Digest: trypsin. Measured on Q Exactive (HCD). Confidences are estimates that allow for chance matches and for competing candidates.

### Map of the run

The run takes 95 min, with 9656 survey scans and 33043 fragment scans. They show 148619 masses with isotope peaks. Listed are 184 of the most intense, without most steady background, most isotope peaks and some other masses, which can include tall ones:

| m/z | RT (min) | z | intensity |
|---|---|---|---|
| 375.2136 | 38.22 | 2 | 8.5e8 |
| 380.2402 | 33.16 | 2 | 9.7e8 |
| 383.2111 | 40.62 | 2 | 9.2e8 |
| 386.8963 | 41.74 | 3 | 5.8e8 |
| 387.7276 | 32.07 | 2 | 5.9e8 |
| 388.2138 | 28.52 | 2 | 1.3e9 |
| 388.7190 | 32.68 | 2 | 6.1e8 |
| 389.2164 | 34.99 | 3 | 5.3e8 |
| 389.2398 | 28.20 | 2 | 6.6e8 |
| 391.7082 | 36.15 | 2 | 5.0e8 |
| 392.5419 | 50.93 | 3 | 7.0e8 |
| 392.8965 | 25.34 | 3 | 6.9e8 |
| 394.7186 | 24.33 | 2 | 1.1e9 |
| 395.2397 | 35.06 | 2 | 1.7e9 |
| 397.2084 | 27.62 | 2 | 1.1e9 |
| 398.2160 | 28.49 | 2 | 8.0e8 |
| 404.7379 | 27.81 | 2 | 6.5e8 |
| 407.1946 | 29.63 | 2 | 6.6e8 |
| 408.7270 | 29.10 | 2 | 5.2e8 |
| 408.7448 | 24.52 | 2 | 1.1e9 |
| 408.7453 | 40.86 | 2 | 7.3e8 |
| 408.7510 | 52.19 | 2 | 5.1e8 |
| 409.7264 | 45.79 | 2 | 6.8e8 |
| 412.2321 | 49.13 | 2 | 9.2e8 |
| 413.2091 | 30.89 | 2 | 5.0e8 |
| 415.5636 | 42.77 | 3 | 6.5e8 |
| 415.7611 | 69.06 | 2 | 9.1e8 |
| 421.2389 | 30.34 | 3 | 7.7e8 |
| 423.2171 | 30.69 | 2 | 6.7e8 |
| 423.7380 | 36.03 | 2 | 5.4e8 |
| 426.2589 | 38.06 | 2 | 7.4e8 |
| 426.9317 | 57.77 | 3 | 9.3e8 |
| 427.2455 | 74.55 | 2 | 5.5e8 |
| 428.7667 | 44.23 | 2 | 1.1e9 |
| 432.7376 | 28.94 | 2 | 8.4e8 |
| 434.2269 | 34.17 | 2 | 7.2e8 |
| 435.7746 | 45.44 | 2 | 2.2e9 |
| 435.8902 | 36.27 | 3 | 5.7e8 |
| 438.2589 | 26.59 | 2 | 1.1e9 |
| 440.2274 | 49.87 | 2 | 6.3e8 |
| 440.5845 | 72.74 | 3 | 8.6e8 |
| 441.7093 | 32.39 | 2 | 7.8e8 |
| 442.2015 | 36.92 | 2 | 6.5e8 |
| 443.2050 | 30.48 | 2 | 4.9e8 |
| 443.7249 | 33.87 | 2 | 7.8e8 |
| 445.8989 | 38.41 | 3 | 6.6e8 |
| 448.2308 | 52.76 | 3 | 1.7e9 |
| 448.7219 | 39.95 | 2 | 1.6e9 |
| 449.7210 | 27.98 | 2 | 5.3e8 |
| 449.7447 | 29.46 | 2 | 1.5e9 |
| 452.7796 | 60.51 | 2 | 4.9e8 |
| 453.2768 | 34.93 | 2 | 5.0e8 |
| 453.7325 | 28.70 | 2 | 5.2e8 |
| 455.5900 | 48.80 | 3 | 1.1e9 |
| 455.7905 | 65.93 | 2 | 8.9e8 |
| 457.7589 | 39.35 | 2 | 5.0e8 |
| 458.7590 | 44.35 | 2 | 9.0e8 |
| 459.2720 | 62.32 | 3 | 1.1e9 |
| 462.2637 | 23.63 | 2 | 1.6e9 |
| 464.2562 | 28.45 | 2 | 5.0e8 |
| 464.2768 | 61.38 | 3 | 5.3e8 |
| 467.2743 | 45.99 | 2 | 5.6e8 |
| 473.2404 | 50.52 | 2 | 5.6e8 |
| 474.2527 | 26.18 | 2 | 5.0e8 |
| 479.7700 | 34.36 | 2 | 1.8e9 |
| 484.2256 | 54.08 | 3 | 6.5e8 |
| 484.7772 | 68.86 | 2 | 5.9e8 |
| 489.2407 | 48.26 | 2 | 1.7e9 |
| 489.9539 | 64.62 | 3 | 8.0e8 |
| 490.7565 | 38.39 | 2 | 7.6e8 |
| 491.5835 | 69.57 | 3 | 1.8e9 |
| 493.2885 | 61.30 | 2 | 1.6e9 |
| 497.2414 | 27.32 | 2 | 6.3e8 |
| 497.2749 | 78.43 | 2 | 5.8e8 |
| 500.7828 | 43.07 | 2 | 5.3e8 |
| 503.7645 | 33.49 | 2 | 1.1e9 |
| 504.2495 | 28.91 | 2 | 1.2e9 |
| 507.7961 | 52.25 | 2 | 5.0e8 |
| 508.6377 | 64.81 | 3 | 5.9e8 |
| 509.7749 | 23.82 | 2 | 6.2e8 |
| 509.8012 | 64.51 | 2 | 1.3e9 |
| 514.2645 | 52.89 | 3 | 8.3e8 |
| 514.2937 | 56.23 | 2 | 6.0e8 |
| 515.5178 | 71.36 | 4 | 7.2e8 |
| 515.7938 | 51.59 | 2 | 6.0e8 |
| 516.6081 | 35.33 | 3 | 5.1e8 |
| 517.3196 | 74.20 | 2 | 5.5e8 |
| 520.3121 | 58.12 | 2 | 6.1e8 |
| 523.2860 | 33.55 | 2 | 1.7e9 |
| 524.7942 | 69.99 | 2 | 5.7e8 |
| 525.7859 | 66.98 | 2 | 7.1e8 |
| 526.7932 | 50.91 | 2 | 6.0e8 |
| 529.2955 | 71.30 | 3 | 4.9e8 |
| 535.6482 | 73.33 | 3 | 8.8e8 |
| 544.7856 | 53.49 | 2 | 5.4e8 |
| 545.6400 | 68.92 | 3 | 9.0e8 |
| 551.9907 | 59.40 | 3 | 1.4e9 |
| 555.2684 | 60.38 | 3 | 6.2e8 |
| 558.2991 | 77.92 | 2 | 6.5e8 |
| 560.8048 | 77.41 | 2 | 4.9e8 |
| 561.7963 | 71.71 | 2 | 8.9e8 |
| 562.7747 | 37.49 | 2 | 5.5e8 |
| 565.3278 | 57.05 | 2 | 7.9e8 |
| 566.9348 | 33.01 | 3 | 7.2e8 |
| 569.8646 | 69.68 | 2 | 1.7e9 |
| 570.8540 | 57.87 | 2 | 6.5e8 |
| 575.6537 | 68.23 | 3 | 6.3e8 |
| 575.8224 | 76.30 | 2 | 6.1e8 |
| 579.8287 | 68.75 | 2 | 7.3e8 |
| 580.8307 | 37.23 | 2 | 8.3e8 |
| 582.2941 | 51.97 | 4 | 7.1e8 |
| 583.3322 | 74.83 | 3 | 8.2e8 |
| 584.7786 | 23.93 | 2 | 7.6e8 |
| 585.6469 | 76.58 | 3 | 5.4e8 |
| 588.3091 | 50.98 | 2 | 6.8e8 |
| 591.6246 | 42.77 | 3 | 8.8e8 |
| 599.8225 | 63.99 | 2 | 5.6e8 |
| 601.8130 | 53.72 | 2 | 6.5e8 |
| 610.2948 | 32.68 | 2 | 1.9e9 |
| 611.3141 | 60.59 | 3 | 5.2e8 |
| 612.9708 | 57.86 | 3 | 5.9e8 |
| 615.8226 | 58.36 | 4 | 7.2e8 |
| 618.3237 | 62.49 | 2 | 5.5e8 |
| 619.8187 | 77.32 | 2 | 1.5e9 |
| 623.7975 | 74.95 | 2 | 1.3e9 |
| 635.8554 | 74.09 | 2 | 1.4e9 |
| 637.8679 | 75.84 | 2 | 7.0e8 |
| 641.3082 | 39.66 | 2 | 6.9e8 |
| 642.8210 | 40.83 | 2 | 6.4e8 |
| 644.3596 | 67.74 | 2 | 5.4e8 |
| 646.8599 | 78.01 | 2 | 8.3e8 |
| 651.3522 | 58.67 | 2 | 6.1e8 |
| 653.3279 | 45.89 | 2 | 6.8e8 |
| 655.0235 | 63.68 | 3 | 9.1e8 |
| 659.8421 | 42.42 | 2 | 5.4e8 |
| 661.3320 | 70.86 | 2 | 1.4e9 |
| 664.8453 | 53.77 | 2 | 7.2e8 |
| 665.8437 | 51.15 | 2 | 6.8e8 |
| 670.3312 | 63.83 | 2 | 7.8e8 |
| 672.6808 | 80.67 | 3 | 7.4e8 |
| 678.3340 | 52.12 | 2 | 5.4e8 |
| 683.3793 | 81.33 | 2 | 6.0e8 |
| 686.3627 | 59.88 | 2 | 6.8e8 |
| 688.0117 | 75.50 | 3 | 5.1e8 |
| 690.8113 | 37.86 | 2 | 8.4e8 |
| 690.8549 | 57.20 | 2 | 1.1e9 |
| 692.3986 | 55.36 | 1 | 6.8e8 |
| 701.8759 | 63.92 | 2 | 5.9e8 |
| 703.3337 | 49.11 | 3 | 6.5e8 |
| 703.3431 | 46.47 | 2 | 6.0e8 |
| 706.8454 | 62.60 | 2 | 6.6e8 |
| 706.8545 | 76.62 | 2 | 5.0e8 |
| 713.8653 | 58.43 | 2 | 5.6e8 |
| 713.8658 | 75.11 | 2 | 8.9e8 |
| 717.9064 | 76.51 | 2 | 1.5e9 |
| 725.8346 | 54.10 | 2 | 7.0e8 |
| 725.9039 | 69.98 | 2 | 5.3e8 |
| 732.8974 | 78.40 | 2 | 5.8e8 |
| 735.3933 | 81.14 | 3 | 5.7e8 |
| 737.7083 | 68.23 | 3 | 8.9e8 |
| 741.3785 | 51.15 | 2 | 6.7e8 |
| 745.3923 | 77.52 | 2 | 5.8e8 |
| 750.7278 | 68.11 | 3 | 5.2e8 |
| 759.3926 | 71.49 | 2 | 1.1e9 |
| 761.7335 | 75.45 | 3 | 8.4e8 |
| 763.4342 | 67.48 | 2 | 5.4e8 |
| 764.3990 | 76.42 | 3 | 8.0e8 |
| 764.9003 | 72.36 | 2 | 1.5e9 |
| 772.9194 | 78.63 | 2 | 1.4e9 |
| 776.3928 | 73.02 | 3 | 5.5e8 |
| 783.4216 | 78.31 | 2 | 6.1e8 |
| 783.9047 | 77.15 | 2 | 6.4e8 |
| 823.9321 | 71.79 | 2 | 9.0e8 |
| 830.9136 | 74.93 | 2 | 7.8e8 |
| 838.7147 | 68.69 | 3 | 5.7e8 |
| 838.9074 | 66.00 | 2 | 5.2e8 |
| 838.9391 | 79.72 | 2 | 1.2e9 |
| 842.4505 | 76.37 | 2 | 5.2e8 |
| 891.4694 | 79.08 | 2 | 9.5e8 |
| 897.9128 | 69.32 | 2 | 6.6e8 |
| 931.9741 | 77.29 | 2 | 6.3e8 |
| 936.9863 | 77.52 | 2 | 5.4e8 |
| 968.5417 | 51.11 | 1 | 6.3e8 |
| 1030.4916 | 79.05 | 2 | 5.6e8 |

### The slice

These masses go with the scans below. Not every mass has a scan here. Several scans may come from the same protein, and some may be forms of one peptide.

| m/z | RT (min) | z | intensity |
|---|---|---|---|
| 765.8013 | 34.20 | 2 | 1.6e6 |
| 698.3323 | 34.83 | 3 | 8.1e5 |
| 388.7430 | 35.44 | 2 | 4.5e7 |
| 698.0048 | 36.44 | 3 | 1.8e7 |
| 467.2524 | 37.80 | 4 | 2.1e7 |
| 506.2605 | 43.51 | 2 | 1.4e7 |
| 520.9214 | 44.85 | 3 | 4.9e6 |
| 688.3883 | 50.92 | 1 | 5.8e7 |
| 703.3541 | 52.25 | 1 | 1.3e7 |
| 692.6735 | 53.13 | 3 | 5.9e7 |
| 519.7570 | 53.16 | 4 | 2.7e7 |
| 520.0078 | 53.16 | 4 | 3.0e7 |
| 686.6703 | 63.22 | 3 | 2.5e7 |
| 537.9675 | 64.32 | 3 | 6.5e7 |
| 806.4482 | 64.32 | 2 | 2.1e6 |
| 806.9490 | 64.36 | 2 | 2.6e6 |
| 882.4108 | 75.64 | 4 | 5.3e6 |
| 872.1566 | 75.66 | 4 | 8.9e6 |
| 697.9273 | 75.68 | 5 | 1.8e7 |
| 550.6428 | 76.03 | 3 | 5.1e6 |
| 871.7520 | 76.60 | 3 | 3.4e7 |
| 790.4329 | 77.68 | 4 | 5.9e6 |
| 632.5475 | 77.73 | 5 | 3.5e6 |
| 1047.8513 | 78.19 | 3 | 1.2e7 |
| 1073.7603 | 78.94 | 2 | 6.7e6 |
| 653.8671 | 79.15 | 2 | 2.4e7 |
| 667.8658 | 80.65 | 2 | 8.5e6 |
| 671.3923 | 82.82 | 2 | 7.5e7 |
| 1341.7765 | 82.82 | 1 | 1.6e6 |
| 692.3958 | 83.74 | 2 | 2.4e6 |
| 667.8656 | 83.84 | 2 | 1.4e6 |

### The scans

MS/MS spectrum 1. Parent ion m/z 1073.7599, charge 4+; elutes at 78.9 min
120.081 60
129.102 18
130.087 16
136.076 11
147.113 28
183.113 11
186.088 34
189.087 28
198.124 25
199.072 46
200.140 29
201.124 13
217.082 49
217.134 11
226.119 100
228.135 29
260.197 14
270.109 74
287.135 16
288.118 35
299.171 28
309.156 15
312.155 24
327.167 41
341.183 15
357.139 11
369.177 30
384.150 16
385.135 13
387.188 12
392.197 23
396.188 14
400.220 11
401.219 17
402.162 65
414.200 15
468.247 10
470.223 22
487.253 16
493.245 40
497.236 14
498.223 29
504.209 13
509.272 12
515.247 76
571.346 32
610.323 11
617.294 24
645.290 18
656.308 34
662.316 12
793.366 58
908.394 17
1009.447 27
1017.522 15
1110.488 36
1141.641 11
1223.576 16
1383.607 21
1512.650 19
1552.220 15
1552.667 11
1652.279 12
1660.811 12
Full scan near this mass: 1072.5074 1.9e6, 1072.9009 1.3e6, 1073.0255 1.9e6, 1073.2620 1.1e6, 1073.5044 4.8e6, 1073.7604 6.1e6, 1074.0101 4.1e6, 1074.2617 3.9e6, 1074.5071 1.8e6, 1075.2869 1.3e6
Assigned peaks:
120.081 imm F
129.102 y1-H2O
130.087 y1-NH3
136.076 imm Y
147.113 y1
183.113 int(SL-H2O)
186.088 int(AN)
189.087 a2
198.124 int(PQ-CO)
199.072 b2-H2O
200.140 int(NL-CO)
201.124 int(SL)
217.082 b2
226.119 int(PQ)
228.135 int(NL)
270.109 b3-H2O
287.135 int(TAN)
288.118 b3
299.171 int(ANL)
309.156 int(PQT-H2O)
327.167 int(PQT)
384.150 b4-H2O
385.135 b4-NH3
392.197 y4
400.220 int(TANL)
402.162 b4
414.200 int(PQTS)
487.253 a5
493.245 y5
497.236 b5-H2O
498.223 b5-NH3
515.247 b5
645.290 b6-NH3
656.308 y6
662.316 b6
793.366 y7
908.394 y8
1009.447 y9
1110.488 y10
1223.576 y11
1383.607 y12
1512.650 y13
Leading candidate: DTANLFPQTSLTLLMRPDTEGTFEVEC[+57.0215]LTTDHYTGGMK selected as M+2
Probability: 90%

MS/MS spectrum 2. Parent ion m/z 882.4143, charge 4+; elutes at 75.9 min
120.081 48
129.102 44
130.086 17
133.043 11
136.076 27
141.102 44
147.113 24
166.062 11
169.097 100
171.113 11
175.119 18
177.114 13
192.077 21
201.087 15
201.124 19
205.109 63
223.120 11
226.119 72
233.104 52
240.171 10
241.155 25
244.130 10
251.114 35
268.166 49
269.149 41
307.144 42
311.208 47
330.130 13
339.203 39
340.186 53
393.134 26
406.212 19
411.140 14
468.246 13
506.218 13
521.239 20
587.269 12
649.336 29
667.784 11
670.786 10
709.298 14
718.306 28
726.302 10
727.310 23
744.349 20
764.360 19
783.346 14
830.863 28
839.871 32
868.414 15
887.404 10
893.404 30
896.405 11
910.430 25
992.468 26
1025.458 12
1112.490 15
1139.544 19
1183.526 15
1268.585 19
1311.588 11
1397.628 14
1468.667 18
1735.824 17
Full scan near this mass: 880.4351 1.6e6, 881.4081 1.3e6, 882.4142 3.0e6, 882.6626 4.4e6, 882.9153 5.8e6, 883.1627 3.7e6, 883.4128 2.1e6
Assigned peaks:
120.081 imm F
129.102 y1-H2O
130.086 y1-NH3
133.043 imm C(cam)
136.076 imm Y
141.102 int(PA-CO)
147.113 y1
169.097 int(PA)
171.113 int(GL)
201.087 int(AE)
223.120 a2
226.119 int(PAG)
233.104 b2-H2O
244.130 int(DK)
251.114 b2
268.166 int(GLP)
307.144 y2
330.130 int(AEE)
339.203 int(PAGL)
393.134 b3-H2O
406.212 y3
411.140 b3
468.246 int(PAVAE)
506.218 b4-H2O
521.239 y4
649.336 y5
667.784 b11-H2O++
718.306 b12-H2O++
726.302 b6-H2O
727.310 b12++
764.360 y6
830.863 b15-H2O++
839.871 b15++
868.414 y15++
887.404 b16-H2O++
893.404 y7
896.405 b16++
992.468 y8
1139.544 y9
1268.585 y10
1397.628 y11
1468.667 y12
1735.824 y15
Leading candidate: [+42.0106]-AHC[+57.0215]IYGLHNDETPAGLPAVAEEFVEDKDVC[+57.0215]K
Probability: 70%

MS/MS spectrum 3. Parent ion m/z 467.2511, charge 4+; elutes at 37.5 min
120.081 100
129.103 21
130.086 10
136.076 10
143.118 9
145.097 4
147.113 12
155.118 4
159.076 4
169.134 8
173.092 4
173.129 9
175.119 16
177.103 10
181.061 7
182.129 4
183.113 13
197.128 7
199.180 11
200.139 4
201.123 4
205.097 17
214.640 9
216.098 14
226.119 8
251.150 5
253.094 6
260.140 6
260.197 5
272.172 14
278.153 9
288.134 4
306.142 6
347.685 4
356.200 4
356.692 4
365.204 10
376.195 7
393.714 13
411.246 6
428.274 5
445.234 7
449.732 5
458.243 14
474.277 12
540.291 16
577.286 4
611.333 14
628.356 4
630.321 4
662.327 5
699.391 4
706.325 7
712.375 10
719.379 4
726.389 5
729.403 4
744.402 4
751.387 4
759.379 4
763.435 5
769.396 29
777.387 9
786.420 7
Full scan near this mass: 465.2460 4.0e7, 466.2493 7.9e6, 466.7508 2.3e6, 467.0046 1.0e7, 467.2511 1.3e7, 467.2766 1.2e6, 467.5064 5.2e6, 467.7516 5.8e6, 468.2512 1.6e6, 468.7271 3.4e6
Assigned peaks:
129.103 y1-H2O
130.086 y1-NH3
147.113 y1
173.129 a2
183.113 b2-H2O
201.123 b2
278.153 y2
474.277 y4
540.291 y9++
699.391 y6
719.379 y13++
769.396 b8-H2O
786.420 b15-NH3++
Leading candidate: LSQ[+0.9840]VSGTLHDKPQPVMK
Probability: 80%
Not ruled out: LSQVSGTLHDKPQPVMK selected as M+1 (confidence 5%)
Either deamidation, or the instrument picked a heavier isotope.

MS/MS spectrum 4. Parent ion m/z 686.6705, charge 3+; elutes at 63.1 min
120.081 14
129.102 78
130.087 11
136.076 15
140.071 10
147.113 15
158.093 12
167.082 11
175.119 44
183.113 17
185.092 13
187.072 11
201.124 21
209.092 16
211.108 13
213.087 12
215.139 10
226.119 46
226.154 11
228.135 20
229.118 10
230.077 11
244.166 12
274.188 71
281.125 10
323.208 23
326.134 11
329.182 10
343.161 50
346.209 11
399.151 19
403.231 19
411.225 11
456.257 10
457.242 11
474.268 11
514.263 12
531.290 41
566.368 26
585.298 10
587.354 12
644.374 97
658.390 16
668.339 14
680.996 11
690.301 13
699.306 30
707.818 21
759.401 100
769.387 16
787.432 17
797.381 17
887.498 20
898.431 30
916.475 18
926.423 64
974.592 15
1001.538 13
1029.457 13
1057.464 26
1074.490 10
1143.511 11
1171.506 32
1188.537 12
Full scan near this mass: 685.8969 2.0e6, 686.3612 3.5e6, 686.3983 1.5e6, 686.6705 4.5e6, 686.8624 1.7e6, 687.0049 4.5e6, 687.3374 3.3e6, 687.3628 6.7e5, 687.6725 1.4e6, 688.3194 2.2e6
Assigned peaks:
158.093 y1-NH3
175.119 y1
187.072 int(EG)
201.124 int(DL-CO)
213.087 b2-H2O
229.118 int(DL)
274.188 y2
399.151 b4-H2O
403.231 y3
456.257 int(EGLR)
514.263 y4-NH3
531.290 y4
644.374 y5
668.339 b6-H2O
680.996 precursor-NH3+++
699.306 b12-NH3++
707.818 b12++
759.401 y6
769.387 a7
797.381 b7
887.498 y7
898.431 a8
926.423 b8
1001.538 y8
1057.464 b9
1143.511 a10
1171.506 b10
Leading candidate: ETEGLRE[-18.0106]EMNKDLQEVR
Probability: 30%
Not ruled out: ETEGLREE[-18.0106]MNKDLQEVR (confidence 20%); ET[-18.0106]EGLREEMNKDLQEVR (confidence 20%); ETE[-18.0106]GLREEMNKDLQEVR (confidence 10%)
The fragments leave the site open.

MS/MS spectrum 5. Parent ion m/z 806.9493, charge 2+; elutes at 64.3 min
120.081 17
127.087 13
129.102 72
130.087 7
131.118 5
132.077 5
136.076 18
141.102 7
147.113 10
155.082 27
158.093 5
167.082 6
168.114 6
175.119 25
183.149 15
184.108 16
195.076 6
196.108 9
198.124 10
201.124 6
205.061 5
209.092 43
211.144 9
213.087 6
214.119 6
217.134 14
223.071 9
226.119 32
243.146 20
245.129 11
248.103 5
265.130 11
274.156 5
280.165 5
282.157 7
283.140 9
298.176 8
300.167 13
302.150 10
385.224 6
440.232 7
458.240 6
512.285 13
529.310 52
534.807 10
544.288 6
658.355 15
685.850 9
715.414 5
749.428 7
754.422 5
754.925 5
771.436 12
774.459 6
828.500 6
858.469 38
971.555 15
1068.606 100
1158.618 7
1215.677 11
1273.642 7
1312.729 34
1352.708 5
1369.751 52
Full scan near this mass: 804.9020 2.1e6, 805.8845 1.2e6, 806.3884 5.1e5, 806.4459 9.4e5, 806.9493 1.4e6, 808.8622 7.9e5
Assigned peaks:
120.081 imm F
127.087 int(GP-CO)
155.082 int(GP)
158.093 y1-NH3
175.119 y1
183.149 int(PL-CO)
201.124 int(LS)
211.144 int(PL)
217.134 int(PF-CO)
226.119 b2-NH3
243.146 b2
245.129 int(PF)
280.165 int(PLS-H2O)
282.157 b3-H2O
283.140 b3-NH3
298.176 int(PLS)
300.167 b3
302.150 int(GPF)
512.285 y5-NH3
529.310 y5
534.807 y10++
544.288 b5
658.355 y6
749.428 y14++
754.422 b7
771.436 y7
858.469 y8
971.555 y9
1068.606 y10
1215.677 y11
1312.729 y12
1369.751 y13
Leading candidate: NKGPFPLSIEPTGVR selected as M+1
Probability: 99%

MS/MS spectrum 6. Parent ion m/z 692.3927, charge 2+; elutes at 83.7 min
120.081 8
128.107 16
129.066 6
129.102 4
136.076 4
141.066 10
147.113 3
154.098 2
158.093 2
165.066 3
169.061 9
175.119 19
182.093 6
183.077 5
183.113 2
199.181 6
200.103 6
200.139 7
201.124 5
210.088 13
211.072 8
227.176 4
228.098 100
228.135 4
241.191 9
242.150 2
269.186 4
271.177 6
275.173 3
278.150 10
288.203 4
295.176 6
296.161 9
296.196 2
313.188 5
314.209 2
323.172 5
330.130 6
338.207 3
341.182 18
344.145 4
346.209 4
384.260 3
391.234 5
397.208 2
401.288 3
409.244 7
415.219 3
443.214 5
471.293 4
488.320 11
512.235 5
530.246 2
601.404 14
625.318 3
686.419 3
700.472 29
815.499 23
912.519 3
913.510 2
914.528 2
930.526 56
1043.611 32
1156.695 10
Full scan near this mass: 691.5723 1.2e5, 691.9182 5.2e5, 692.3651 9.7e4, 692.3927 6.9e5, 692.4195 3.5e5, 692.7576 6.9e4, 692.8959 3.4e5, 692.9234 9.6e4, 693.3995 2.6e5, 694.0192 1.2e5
Assigned peaks:
158.093 y1-NH3
175.119 y1
183.113 int(IS-H2O)
199.181 int(LI-CO)
200.103 a2
200.139 int(NL-CO)
201.124 int(IS)
210.088 b2-H2O
211.072 b2-NH3
227.176 int(LI)
228.098 b2
228.135 int(NL)
271.177 y2-NH3
288.203 y2
296.196 int(ISL-H2O)
313.188 a3
314.209 int(ISL)
323.172 b3-H2O
330.130 int(DDV)
341.182 b3
344.145 int(IDD)
384.260 y3-NH3
401.288 y3
415.219 int(DVIS)
443.214 int(IDDV)
471.293 y4-NH3
488.320 y4
601.404 y5
700.472 y6
815.499 y7
912.519 y8-H2O
930.526 y8
1043.611 y9
1156.695 y10
Leading candidate: [+42.0106]-ANLIDDVISLIR
Probability: 80%

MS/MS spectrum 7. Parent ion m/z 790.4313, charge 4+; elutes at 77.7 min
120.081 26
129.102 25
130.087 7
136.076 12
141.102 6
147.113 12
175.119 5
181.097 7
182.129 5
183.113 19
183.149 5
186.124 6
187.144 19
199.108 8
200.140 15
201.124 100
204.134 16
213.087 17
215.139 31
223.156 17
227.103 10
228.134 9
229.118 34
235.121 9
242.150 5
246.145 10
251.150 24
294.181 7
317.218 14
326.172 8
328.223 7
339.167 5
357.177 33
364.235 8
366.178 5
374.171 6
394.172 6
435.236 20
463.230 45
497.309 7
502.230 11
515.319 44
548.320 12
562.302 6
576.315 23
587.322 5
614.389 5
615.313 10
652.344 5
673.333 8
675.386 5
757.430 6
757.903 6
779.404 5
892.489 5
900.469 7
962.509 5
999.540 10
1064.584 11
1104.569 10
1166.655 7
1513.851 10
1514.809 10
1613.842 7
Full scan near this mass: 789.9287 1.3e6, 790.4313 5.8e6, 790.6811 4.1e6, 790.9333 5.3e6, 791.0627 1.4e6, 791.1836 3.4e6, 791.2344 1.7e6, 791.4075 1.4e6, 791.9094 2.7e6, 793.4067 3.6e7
Assigned peaks:
120.081 imm F
129.102 y1-H2O
130.087 y1-NH3
147.113 y1
186.124 y2-H2O
201.124 a2
204.134 y2
229.118 b2
317.218 y3
326.172 int(PDL)
339.167 b3-H2O
357.177 b3
364.235 int(LHI)
366.178 int(DLH)
374.171 int(PEF)
435.236 int(PHIS)
463.230 int(PDLH)
497.309 y5-H2O
502.230 int(PEFQ)
515.319 y5
576.315 int(PDLHI)
614.389 y6
615.313 int(PEFQL)
757.430 y14++
1064.584 y19++
1166.655 y11
1513.851 y14
Leading candidate: DLQVPDLHIPEFQLPHISHTVQVPTLGK
Probability: 90%

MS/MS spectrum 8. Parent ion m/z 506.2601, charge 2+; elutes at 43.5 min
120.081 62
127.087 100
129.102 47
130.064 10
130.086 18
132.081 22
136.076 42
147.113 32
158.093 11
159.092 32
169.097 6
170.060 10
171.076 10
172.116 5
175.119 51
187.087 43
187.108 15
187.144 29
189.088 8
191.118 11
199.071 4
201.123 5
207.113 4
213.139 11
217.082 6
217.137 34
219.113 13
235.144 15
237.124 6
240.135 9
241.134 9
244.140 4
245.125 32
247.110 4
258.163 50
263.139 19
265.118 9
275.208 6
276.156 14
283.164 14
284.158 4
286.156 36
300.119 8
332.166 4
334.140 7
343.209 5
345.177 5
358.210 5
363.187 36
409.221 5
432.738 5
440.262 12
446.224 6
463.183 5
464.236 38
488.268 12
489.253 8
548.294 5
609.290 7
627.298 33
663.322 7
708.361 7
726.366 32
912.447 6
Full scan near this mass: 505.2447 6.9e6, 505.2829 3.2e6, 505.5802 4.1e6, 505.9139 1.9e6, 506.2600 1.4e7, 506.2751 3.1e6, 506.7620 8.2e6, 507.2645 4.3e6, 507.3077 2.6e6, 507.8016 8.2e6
Assigned peaks:
129.102 y1-H2O
130.086 y1-NH3
136.076 imm Y
147.113 y1
159.092 imm W
258.163 a2
276.156 y2
286.156 b2
345.177 y3-H2O
363.187 y3
446.224 y4-H2O
464.236 y4
609.290 y5-H2O
627.298 y5
708.361 y6-H2O
726.366 y6
912.447 y7
Leading candidate: VWVYTSEK
Probability: 99%

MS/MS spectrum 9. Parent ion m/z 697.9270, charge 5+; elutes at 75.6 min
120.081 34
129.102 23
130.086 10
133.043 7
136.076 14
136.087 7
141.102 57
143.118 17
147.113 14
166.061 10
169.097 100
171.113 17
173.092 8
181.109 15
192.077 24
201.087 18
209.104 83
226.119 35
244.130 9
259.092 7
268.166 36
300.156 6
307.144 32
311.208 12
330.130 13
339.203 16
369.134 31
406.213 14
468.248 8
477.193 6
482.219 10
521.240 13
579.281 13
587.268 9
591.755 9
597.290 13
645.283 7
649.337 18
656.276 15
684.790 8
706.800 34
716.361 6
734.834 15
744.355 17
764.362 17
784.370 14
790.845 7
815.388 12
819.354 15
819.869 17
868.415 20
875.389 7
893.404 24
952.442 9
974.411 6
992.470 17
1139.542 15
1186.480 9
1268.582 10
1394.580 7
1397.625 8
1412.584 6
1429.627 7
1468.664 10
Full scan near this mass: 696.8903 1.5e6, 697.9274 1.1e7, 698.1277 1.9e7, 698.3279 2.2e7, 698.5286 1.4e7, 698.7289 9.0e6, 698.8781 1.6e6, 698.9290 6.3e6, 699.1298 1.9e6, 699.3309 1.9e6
Assigned peaks:
120.081 imm F
129.102 y1-H2O
130.086 y1-NH3
133.043 imm C(cam)
136.076 imm Y
141.102 int(PA-CO)
143.118 int(GL-CO)
147.113 y1
169.097 int(PA)
171.113 int(GL)
173.092 int(AE-CO)
181.109 a2
201.087 int(AE)
209.104 b2
226.119 int(PAG)
244.130 int(DK)
259.092 int(EE)
268.166 int(GLP)
300.156 int(VAE)
307.144 y2
330.130 int(AEE)
339.203 int(PAGL)
369.134 b3
406.213 y3
468.248 int(PAVAE)
482.219 b4
521.240 y4
579.281 y15+++
591.755 b10++
597.290 int(PAVAEE)
645.283 b5
649.337 y5
656.276 b11++
706.800 b12++
734.834 y12++
764.362 y6
784.370 y13++
790.845 b14++
815.388 b7
819.354 b15++
868.415 y15++
875.389 y7-H2O
893.404 y7
952.442 b8
992.470 y8
1139.542 y9
1268.582 y10
1394.580 b12-H2O
1397.625 y11
1412.584 b12
1468.664 y12
Leading candidate: AHC[+57.0215]IYGLHN[+0.9840]DETPAGLPAVAEEFVEDKDVC[+57.0215]K
Probability: 95%

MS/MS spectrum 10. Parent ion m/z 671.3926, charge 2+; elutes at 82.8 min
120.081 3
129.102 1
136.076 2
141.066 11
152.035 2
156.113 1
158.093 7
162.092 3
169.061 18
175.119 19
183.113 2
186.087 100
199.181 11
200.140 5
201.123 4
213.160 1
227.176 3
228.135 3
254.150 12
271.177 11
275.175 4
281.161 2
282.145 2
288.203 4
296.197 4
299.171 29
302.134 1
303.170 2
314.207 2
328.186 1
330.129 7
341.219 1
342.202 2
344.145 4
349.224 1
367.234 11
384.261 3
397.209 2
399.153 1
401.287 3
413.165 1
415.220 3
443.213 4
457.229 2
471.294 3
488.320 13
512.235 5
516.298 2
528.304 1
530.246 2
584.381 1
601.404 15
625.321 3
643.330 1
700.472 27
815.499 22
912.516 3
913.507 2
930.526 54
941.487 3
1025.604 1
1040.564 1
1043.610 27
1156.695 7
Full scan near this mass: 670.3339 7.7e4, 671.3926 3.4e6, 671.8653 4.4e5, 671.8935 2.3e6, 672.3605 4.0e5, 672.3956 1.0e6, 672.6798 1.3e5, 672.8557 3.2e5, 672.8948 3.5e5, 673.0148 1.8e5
Assigned peaks:
158.093 a2
169.061 b2-NH3
175.119 y1
183.113 int(IS-H2O)
186.087 b2
199.181 int(LI-CO)
200.140 int(NL-CO)
201.123 int(IS)
213.160 int(VI)
227.176 int(LI)
228.135 int(NL)
271.177 a3
281.161 b3-H2O
282.145 b3-NH3
288.203 y2
296.197 int(ISL-H2O)
299.171 b3
314.207 int(ISL)
328.186 int(DVI)
330.129 int(DDV)
341.219 int(NLI)
342.202 int(LID)
344.145 int(IDD)
384.261 y3-NH3
401.287 y3
415.220 int(DVIS)
443.213 int(IDDV)
457.229 int(LIDD)
471.294 y4-NH3
488.320 y4
584.381 y5-NH3
601.404 y5
700.472 y6
815.499 y7
912.516 y8-H2O
913.507 y8-NH3
930.526 y8
941.487 b9
1025.604 y9-H2O
1043.610 y9
1156.695 y10
Leading candidate: ANLIDDVISLIR
Probability: 99%

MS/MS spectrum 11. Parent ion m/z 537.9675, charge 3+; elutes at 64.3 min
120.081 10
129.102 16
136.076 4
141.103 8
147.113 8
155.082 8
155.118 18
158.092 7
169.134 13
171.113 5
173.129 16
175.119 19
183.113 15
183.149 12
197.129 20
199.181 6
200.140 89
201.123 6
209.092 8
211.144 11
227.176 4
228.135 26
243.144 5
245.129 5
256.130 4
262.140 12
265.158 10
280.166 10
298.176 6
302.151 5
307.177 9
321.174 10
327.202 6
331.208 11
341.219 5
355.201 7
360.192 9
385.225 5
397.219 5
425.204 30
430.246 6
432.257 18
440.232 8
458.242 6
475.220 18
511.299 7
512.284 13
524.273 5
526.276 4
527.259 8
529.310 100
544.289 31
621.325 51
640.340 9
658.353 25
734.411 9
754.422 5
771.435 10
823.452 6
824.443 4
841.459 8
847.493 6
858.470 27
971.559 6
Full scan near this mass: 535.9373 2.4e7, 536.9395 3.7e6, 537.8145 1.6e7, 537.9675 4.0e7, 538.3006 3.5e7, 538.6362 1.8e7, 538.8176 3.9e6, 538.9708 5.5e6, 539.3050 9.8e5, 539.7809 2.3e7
Assigned peaks:
120.081 imm F
155.082 int(GP)
158.092 y1-NH3
173.129 int(LS-CO)
175.119 y1
183.113 int(LS-H2O)
183.149 int(PL-CO)
201.123 int(LS)
211.144 int(PL)
243.144 b2
245.129 int(PF)
256.130 int(PTG)
265.158 y5++
280.166 int(PLS-H2O)
298.176 int(PLS)
302.151 int(GPF)
321.174 b6++
331.208 y3
355.201 int(PTGV)
397.219 b4
430.246 int(KGPF)
432.257 y4
511.299 y5-H2O
512.284 y5-NH3
526.276 b5-H2O
527.259 b5-NH3
529.310 y5
544.289 b5
640.340 y6-H2O
658.353 y6
754.422 b7
771.435 y7
823.452 b8-H2O
841.459 b8
858.470 y8
971.559 y9
Leading candidate: NKGPFPLSIEPTGVR
Probability: 99%

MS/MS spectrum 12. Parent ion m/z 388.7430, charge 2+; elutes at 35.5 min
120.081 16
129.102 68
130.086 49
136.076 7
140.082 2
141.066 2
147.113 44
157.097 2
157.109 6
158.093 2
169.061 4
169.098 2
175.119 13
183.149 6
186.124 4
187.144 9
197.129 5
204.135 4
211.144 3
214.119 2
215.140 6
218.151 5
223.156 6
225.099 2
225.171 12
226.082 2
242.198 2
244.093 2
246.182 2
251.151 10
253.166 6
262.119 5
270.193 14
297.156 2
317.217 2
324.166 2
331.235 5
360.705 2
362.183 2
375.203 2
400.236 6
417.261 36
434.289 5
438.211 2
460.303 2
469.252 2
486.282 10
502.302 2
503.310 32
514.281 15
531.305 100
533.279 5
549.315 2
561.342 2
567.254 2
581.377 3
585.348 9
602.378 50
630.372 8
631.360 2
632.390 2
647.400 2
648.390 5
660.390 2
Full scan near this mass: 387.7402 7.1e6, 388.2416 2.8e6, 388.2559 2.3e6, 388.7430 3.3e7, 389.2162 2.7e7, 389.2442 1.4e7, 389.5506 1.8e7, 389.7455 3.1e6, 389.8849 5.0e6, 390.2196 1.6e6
Assigned peaks: no assignments
Leading candidate: unknown

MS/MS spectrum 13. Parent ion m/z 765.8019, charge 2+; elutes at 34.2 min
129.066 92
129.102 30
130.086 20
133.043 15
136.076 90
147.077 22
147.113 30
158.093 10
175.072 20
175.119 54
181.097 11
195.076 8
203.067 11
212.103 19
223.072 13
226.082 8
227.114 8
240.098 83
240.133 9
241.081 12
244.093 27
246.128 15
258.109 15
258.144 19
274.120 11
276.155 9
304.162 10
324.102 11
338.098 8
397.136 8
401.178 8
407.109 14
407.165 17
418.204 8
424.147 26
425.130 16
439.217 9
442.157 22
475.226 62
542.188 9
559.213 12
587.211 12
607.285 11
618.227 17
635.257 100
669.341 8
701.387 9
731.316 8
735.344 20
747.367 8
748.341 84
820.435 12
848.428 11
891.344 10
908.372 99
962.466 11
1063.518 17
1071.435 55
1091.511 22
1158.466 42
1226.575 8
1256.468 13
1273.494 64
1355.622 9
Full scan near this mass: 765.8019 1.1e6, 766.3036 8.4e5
Assigned peaks:
133.043 imm C(cam)
136.076 imm Y
158.093 y1-NH3
175.072 int(DS-CO)
175.119 y1
203.067 int(DS)
240.098 b2-H2O
241.081 b2-NH3
244.093 int(QD)
246.128 int(C[+57.0215]L-CO)
258.109 b2
274.120 int(C[+57.0215]L)
304.162 y2
324.102 int(YC[+57.0215])
401.178 y3-NH3
418.204 y3
442.157 b4-H2O
475.226 y4
618.227 y5-NH3
635.257 y5
731.316 y6-NH3
748.341 y6
891.344 y7-NH3
908.372 y7
1071.435 y8
1158.466 y9
1256.468 y10-NH3
1273.494 y10
Leading candidate: EQDSYC[+57.0215]LC[+57.0215]GNER
Probability: 99%

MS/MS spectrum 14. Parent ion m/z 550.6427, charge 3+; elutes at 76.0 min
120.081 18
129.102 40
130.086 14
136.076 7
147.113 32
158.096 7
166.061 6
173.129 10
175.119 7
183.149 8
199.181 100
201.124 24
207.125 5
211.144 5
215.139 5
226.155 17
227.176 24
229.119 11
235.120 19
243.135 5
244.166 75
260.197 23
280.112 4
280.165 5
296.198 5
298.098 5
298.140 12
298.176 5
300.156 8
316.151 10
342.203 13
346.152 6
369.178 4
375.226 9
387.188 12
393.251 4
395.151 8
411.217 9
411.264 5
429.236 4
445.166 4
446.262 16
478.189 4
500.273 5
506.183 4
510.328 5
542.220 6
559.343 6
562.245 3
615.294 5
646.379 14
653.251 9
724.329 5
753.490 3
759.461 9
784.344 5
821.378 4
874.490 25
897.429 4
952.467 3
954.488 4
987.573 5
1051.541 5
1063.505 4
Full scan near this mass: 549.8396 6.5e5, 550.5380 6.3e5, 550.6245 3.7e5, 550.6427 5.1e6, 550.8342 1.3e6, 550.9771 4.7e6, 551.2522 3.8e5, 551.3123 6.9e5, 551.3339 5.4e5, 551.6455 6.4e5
Assigned peaks:
120.081 imm F
129.102 y1-H2O
130.086 y1-NH3
147.113 y1
199.181 a2
226.155 y2-H2O
227.176 b2
244.166 y2
280.165 int(PLS-H2O)
298.176 int(PLS)
395.151 int(PHC[+57.0215])
411.264 int(PLSL)
445.166 int(HC[+57.0215]F)
510.328 int(PLSLV)
542.220 int(PHC[+57.0215]F)
753.490 y7
897.429 b7
Leading candidate: LLEPHC[+57.0215]FPLSLVPK
Probability: 90%

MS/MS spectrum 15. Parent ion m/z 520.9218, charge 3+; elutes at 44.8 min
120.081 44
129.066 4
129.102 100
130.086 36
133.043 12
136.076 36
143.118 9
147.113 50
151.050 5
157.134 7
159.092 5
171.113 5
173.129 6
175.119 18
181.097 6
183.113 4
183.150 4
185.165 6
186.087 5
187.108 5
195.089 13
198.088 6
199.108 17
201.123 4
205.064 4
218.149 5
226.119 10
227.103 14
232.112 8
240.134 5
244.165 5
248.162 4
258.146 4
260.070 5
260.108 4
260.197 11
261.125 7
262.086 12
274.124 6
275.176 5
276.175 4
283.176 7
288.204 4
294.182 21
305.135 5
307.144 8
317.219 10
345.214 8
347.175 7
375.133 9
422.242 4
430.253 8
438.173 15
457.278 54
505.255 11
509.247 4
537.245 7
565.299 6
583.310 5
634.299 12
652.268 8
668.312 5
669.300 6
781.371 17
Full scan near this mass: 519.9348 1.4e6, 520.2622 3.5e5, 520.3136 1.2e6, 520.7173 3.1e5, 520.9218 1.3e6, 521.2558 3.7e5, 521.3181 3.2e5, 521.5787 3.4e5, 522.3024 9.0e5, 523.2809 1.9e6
Assigned peaks:
120.081 imm F
129.102 y1-H2O
130.086 y1-NH3
133.043 imm C(cam)
147.113 y1
195.089 b2
294.182 y2
305.135 b3-H2O
375.133 int(C[+57.0215]VD)
438.173 b4
509.247 a5
537.245 b5
634.299 b11++
652.268 b6
668.312 y5
Leading candidate: HGQDVDKLC[+57.0215]VDFK
Probability: 99%

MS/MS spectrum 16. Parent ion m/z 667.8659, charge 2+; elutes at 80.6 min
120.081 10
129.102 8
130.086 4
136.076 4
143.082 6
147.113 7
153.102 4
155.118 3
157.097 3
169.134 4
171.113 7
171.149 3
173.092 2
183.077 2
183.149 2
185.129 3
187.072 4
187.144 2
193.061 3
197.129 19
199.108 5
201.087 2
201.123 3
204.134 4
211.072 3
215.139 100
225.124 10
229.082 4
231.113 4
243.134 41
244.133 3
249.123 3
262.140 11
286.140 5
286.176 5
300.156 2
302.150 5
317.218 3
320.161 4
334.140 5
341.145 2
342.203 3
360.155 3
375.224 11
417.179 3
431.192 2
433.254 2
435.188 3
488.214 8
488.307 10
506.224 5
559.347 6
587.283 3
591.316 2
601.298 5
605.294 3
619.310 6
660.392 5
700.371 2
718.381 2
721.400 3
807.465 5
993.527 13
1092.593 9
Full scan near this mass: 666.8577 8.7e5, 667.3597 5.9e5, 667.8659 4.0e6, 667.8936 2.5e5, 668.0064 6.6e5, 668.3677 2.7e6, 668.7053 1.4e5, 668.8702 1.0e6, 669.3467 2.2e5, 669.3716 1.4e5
Assigned peaks:
120.081 imm F
129.102 y1-H2O
130.086 y1-NH3
147.113 y1
157.097 int(VG)
173.092 int(TA)
185.129 int(AL)
187.072 int(GE)
215.139 a2
225.124 b2-H2O
231.113 int(FT-H2O)
243.134 b2
249.123 int(FT)
262.140 y2
286.140 int(VGE)
286.176 int(TAL)
302.150 int(FTA-H2O)
320.161 int(FTA)
334.140 int(GEF)
342.203 b3
375.224 y3
435.188 int(GEFT)
488.307 y4
559.347 y5
660.392 y6
807.465 y7
993.527 y9
1092.593 y10
Leading candidate: [+42.0106]-TVVGEFTALLDK
Probability: 85%

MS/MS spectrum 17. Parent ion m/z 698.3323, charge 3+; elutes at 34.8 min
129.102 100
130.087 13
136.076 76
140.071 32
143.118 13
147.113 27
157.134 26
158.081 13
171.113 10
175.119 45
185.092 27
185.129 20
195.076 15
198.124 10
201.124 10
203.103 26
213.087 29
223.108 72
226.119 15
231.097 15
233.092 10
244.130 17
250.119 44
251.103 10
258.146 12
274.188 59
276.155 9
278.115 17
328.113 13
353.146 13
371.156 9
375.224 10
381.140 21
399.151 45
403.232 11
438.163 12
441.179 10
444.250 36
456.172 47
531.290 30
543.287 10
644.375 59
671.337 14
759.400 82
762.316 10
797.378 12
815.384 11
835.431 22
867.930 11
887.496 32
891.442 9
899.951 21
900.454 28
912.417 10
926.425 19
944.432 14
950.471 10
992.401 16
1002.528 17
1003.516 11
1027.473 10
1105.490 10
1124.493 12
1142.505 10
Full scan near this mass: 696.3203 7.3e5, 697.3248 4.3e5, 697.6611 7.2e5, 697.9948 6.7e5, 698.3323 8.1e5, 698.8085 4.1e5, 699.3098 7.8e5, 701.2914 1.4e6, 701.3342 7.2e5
Assigned peaks:
175.119 y1
203.103 a2
213.087 b2-H2O
231.097 b2
274.188 y2
399.151 b4-H2O
403.232 y3
444.250 y7++
531.290 y4
644.375 y5
759.400 y6
797.378 b7-H2O
815.384 b7
887.496 y7
926.425 b8-H2O
944.432 b8
1002.528 y8
1027.473 b9-CH4SO
Leading candidate: ETEGLREEM[+15.9949]N[+0.9840]KDLQEVR
Probability: 99%

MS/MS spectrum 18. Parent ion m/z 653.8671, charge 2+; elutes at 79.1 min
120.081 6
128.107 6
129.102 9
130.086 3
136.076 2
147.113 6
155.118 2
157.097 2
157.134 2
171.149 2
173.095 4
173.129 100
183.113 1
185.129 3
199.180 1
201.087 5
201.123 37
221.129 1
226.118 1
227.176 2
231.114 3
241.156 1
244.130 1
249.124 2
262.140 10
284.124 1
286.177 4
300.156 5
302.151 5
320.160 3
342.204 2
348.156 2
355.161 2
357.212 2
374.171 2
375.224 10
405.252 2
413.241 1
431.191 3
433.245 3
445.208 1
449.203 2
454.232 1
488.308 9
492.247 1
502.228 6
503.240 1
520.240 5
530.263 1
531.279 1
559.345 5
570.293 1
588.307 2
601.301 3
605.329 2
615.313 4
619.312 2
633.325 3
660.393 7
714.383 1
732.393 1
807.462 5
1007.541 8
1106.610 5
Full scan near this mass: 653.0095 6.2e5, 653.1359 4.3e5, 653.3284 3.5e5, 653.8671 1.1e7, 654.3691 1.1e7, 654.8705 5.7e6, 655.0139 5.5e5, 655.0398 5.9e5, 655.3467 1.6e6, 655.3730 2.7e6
Compared with scan 16, this peptide measures about 28.00 Da lighter. Recurring here: scan 16's y1, y2, y3, y4, y5, y6 and y7.
Assigned peaks:
120.081 imm F
129.102 y1-H2O
130.086 y1-NH3
147.113 y1
157.097 int(VG)
157.134 int(AL-CO)
173.129 a2
183.113 b2-H2O
185.129 int(AL)
199.180 int(LL-CO)
201.087 int(GE[+14.0157])
201.123 b2
221.129 int(FT-CO)
227.176 int(LL)
231.114 int(FT-H2O)
244.130 y2-H2O
249.124 int(FT)
262.140 y2
286.177 int(TAL)
300.156 int(VGE[+14.0157])
302.151 int(FTA-H2O)
320.160 int(FTA)
342.204 int(LLD)
348.156 int(GE[+14.0157]F)
357.212 b4
375.224 y3
413.241 int(ALLD)
433.245 int(FTAL)
449.203 int(GE[+14.0157]FT)
488.308 y4
559.345 y5
660.393 y6
807.462 y7
1007.541 y9
1106.610 y10
Leading candidate: TVVGE[+14.0157]FTALLDK
Probability: 90%

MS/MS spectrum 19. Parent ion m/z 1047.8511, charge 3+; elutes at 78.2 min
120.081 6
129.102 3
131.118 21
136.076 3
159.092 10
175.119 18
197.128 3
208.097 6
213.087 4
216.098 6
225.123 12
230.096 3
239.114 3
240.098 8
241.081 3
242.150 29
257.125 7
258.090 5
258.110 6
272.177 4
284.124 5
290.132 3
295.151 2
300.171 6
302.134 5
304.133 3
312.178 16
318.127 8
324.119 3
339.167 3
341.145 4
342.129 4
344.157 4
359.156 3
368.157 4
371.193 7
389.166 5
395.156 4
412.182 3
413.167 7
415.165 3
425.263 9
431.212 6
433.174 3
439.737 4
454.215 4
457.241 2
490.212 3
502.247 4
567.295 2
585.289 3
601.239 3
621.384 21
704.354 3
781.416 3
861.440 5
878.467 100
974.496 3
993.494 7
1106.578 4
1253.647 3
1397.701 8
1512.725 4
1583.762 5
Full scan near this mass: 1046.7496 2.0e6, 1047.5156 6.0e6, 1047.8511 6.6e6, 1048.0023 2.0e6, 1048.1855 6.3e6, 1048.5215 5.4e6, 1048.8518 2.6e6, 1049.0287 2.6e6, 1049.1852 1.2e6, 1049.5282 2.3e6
Assigned peaks:
120.081 imm F
159.092 imm W
175.119 y1
197.128 int(PV)
213.087 int(DP)
216.098 int(SQ)
225.123 b2-NH3
230.096 int(PC[+57.0215]-CO)
240.098 int(QE-H2O)
242.150 b2
257.125 int(QQ)
258.090 int(PC[+57.0215])
258.110 int(QE)
272.177 int(WL-CO)
284.124 int(ETA-H2O)
290.132 int(MW-CO)
295.151 y2-NH3
300.171 int(WL)
302.134 int(ETA)
304.133 int(TAM)
312.178 y2
318.127 int(MW)
341.145 int(QET-H2O)
344.157 int(SQQ)
359.156 int(QET)
371.193 b3
389.166 int(AMW)
425.263 y3
431.212 int(MWL)
433.174 int(ETAM)
439.737 y7++
454.215 int(PC[+57.0215]PV)
457.241 int(LSQQ)
490.212 int(TAMW)
502.247 int(AMWL)
567.295 int(PC[+57.0215]PVI)
621.384 y5
704.354 int(PC[+57.0215]PVIH)
781.416 y6
861.440 y7-NH3
878.467 y7
993.494 y8
1106.578 y9
1253.647 y10
1397.701 y12
1512.725 y13
1583.762 y14
Leading candidate: LQETAMWLLSQQQADGSFLDPC[+57.0215]PVIHR selected as M+1
Probability: 98%

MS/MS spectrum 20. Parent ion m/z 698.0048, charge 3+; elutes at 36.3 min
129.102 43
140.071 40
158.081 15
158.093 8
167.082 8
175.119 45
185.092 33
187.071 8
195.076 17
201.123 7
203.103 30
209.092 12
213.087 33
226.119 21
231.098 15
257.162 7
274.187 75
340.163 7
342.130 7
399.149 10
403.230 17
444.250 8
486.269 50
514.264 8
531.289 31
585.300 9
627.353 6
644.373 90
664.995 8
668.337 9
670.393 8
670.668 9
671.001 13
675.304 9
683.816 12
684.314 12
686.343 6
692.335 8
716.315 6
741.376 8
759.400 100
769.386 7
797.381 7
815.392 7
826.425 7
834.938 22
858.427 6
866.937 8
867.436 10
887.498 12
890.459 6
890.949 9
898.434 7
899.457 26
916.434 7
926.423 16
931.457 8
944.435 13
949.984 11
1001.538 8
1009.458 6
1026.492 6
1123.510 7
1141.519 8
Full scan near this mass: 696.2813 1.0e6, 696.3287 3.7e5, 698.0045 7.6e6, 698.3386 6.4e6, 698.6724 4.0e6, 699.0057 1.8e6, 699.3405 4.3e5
Against scan 17, the neutral mass is about 0.98 Da lighter. Shared peaks include that scan's y1, y2, y3, y4, y5, y6, y7 and y7++. Moved by the same mass: that scan's y8 to 1001.538.
Assigned peaks:
158.093 y1-NH3
175.119 y1
187.071 int(EG)
203.103 a2
213.087 b2-H2O
231.098 b2
257.162 y2-NH3
274.187 y2
342.130 b3-H2O
399.149 b4-H2O
403.230 y3
444.250 y7++
514.264 y4-NH3
531.289 y4
644.373 y5
668.337 b6-H2O
686.343 b6
692.335 precursor-NH3+++
759.400 y6
797.381 b7-H2O
815.392 b7
834.938 y14-CH4SO++
858.427 y14-NH3++
866.937 y14++
867.436 y14++ M+1
887.498 y7
899.457 y15-CH4SO++
916.434 a8
926.423 b8-H2O
931.457 y15++
944.435 b8
1001.538 y8
1141.519 b10-CH4SO
Leading candidate: ETEGLREEM[+15.9949]NKDLQEVR
Probability: 99%

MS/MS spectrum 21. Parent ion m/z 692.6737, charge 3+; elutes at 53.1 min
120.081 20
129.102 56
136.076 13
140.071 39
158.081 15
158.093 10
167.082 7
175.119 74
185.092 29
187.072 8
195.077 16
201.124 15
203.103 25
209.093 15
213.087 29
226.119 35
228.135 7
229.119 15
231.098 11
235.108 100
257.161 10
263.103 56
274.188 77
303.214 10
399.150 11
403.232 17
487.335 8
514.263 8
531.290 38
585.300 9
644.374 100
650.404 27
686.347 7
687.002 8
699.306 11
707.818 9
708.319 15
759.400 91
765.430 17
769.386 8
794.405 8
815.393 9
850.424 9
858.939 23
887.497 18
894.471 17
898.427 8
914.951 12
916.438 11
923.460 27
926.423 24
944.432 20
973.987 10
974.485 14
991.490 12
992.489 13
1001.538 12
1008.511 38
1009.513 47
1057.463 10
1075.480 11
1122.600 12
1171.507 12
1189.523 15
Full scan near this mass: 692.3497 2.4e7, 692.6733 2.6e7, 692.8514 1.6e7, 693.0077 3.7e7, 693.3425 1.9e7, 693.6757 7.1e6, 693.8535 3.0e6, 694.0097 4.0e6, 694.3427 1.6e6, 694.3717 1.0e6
Compared with scan 20, this peptide measures about 15.99 Da lighter. The peaks in common include scan 20's y1, y2, y3, y4, y5, y6, y7 and y8. Moved by the same mass, divided by the ion's charge: that scan's y14++ to 858.939, y15++ to 923.460.
Assigned peaks:
158.093 y1-NH3
175.119 y1
187.072 int(EG)
201.124 int(DL-CO)
203.103 a2
213.087 b2-H2O
229.119 int(DL)
231.098 b2
257.161 y2-NH3
274.188 y2
399.150 b4-H2O
403.232 y3
514.263 y4-NH3
531.290 y4
644.374 y5
686.347 b6
687.002 precursor-NH3+++
707.818 b12-H2O++
708.319 b12-H2O++ M+1
759.400 y6
815.393 b7
850.424 y14-NH3++
858.939 y14++
887.497 y7
914.951 y15-NH3++
916.438 a8
923.460 y15++
926.423 b8-H2O
944.432 b8
973.987 y16++
974.485 y16++ M+1
1001.538 y8
1057.463 b9-H2O
1075.480 b9
1171.507 b10-H2O
1189.523 b10
Leading candidate: ETEGLREEMNKDLQEVR
Probability: 99%
Further peaks fit a co-eluting peptide: DFINEDYAIKR, 2+, precursor 692.35. Ions: b2 263.103, y2 303.214, y4 487.335, y5 650.404, y6 765.430, y7 894.471, y8 1008.511

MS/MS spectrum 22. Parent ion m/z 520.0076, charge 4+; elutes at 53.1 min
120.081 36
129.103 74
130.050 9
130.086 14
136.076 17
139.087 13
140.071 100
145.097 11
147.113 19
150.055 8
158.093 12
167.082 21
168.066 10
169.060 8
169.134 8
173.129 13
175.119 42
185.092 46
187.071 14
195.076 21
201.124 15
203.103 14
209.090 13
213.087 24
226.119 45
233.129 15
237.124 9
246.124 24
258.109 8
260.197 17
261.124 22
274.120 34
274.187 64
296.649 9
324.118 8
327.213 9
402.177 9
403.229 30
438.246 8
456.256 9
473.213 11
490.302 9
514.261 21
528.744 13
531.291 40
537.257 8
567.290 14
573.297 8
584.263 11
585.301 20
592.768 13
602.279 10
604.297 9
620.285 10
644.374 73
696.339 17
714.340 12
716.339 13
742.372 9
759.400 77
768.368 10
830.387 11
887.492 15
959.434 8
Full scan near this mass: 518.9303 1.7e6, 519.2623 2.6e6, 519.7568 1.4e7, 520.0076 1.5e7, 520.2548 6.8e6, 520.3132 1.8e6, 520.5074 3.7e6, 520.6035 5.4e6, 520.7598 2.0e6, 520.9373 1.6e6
Assigned peaks:
158.093 y1-NH3
175.119 y1
203.103 a2
213.087 b2-H2O
274.187 y2
327.213 int(GLR)
403.229 y3
456.256 int(EGLR)
514.261 y4-NH3
531.291 y4
644.374 y5
742.372 y6-NH3
759.400 y6
887.492 y7
Leading candidate: ETEGLREEMNKDLQEVR selected as M+1
Probability: 85%

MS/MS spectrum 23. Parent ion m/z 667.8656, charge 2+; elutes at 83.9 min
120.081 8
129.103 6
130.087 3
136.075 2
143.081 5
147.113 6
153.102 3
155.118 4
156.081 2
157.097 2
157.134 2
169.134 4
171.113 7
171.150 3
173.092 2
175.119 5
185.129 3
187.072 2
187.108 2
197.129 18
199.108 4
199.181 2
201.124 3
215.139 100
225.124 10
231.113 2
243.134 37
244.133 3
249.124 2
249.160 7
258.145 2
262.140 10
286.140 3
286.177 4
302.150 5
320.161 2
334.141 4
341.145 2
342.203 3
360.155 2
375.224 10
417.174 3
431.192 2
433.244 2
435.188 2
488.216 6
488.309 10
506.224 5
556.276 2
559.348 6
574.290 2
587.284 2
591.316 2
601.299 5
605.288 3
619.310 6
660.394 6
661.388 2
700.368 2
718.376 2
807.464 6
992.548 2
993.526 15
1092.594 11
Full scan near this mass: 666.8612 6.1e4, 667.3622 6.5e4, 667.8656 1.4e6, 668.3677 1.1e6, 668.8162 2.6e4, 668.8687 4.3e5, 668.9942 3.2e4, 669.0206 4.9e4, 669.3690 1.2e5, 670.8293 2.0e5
Same precursor as scan 16, but 3 min later. Recurring here: that scan's y2, y3, y4, y5, y6, y7, y9 and y10.
Assigned peaks:
120.081 imm F
129.103 y1-H2O
130.087 y1-NH3
147.113 y1
157.097 int(VG)
157.134 int(AL-CO)
173.092 int(TA)
185.129 int(AL)
187.072 int(GE)
215.139 a2
225.124 b2-H2O
231.113 int(FT-H2O)
243.134 b2
249.124 int(FT)
262.140 y2
286.140 int(VGE)
286.177 int(TAL)
302.150 int(FTA-H2O)
320.161 int(FTA)
334.141 int(GEF)
342.203 b3
375.224 y3
433.244 int(FTAL)
435.188 int(GEFT)
488.309 y4
559.348 y5
660.394 y6
807.464 y7
993.526 y9
1092.594 y10
Leading candidate: [+42.0106]-TVVGEFTALLDK
Probability: 85%

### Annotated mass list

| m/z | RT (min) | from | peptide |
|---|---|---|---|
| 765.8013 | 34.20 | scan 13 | EQDSYC[+57.0215]LC[+57.0215]GNER |
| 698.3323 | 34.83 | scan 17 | ETEGLREEM[+15.9949]N[+0.9840]KDLQEVR |
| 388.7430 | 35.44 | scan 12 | unknown |
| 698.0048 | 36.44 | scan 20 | ETEGLREEM[+15.9949]NKDLQEVR |
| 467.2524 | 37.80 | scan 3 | LSQ[+0.9840]VSGTLHDKPQPVMK (uncertain) |
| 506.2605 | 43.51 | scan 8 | VWVYTSEK |
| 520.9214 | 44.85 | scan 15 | HGQDVDKLC[+57.0215]VDFK |
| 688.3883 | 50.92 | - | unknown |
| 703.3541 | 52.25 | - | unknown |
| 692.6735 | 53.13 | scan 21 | ETEGLREEMNKDLQEVR |
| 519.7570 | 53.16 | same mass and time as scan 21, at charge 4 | ETEGLREEMNKDLQEVR |
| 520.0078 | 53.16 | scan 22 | ETEGLREEMNKDLQEVR selected as M+1 |
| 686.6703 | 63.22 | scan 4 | ETEGLRE[-18.0106]EMNKDLQEVR (only a guess) |
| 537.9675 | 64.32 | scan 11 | NKGPFPLSIEPTGVR |
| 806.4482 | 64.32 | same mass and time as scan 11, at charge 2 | NKGPFPLSIEPTGVR |
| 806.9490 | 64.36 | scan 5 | NKGPFPLSIEPTGVR selected as M+1 |
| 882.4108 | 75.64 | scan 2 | [+42.0106]-AHC[+57.0215]IYGLHNDETPAGLPAVAEEFVEDKDVC[+57.0215]K (uncertain) |
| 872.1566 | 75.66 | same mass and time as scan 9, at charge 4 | AHC[+57.0215]IYGLHN[+0.9840]DETPAGLPAVAEEFVEDKDVC[+57.0215]K |
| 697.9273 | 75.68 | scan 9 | AHC[+57.0215]IYGLHN[+0.9840]DETPAGLPAVAEEFVEDKDVC[+57.0215]K |
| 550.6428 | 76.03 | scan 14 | LLEPHC[+57.0215]FPLSLVPK |
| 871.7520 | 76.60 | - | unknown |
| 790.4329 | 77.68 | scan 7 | DLQVPDLHIPEFQLPHISHTVQVPTLGK |
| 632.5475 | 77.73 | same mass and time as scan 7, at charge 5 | DLQVPDLHIPEFQLPHISHTVQVPTLGK |
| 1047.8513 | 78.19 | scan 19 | LQETAMWLLSQQQADGSFLDPC[+57.0215]PVIHR selected as M+1 |
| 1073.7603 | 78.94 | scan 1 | DTANLFPQTSLTLLMRPDTEGTFEVEC[+57.0215]LTTDHYTGGMK selected as M+2 |
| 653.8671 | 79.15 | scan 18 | TVVGE[+14.0157]FTALLDK |
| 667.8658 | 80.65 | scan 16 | [+42.0106]-TVVGEFTALLDK |
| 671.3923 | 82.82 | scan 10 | ANLIDDVISLIR |
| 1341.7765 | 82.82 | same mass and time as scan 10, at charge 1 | ANLIDDVISLIR |
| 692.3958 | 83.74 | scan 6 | [+42.0106]-ANLIDDVISLIR (uncertain) |
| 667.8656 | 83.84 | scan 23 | [+42.0106]-TVVGEFTALLDK |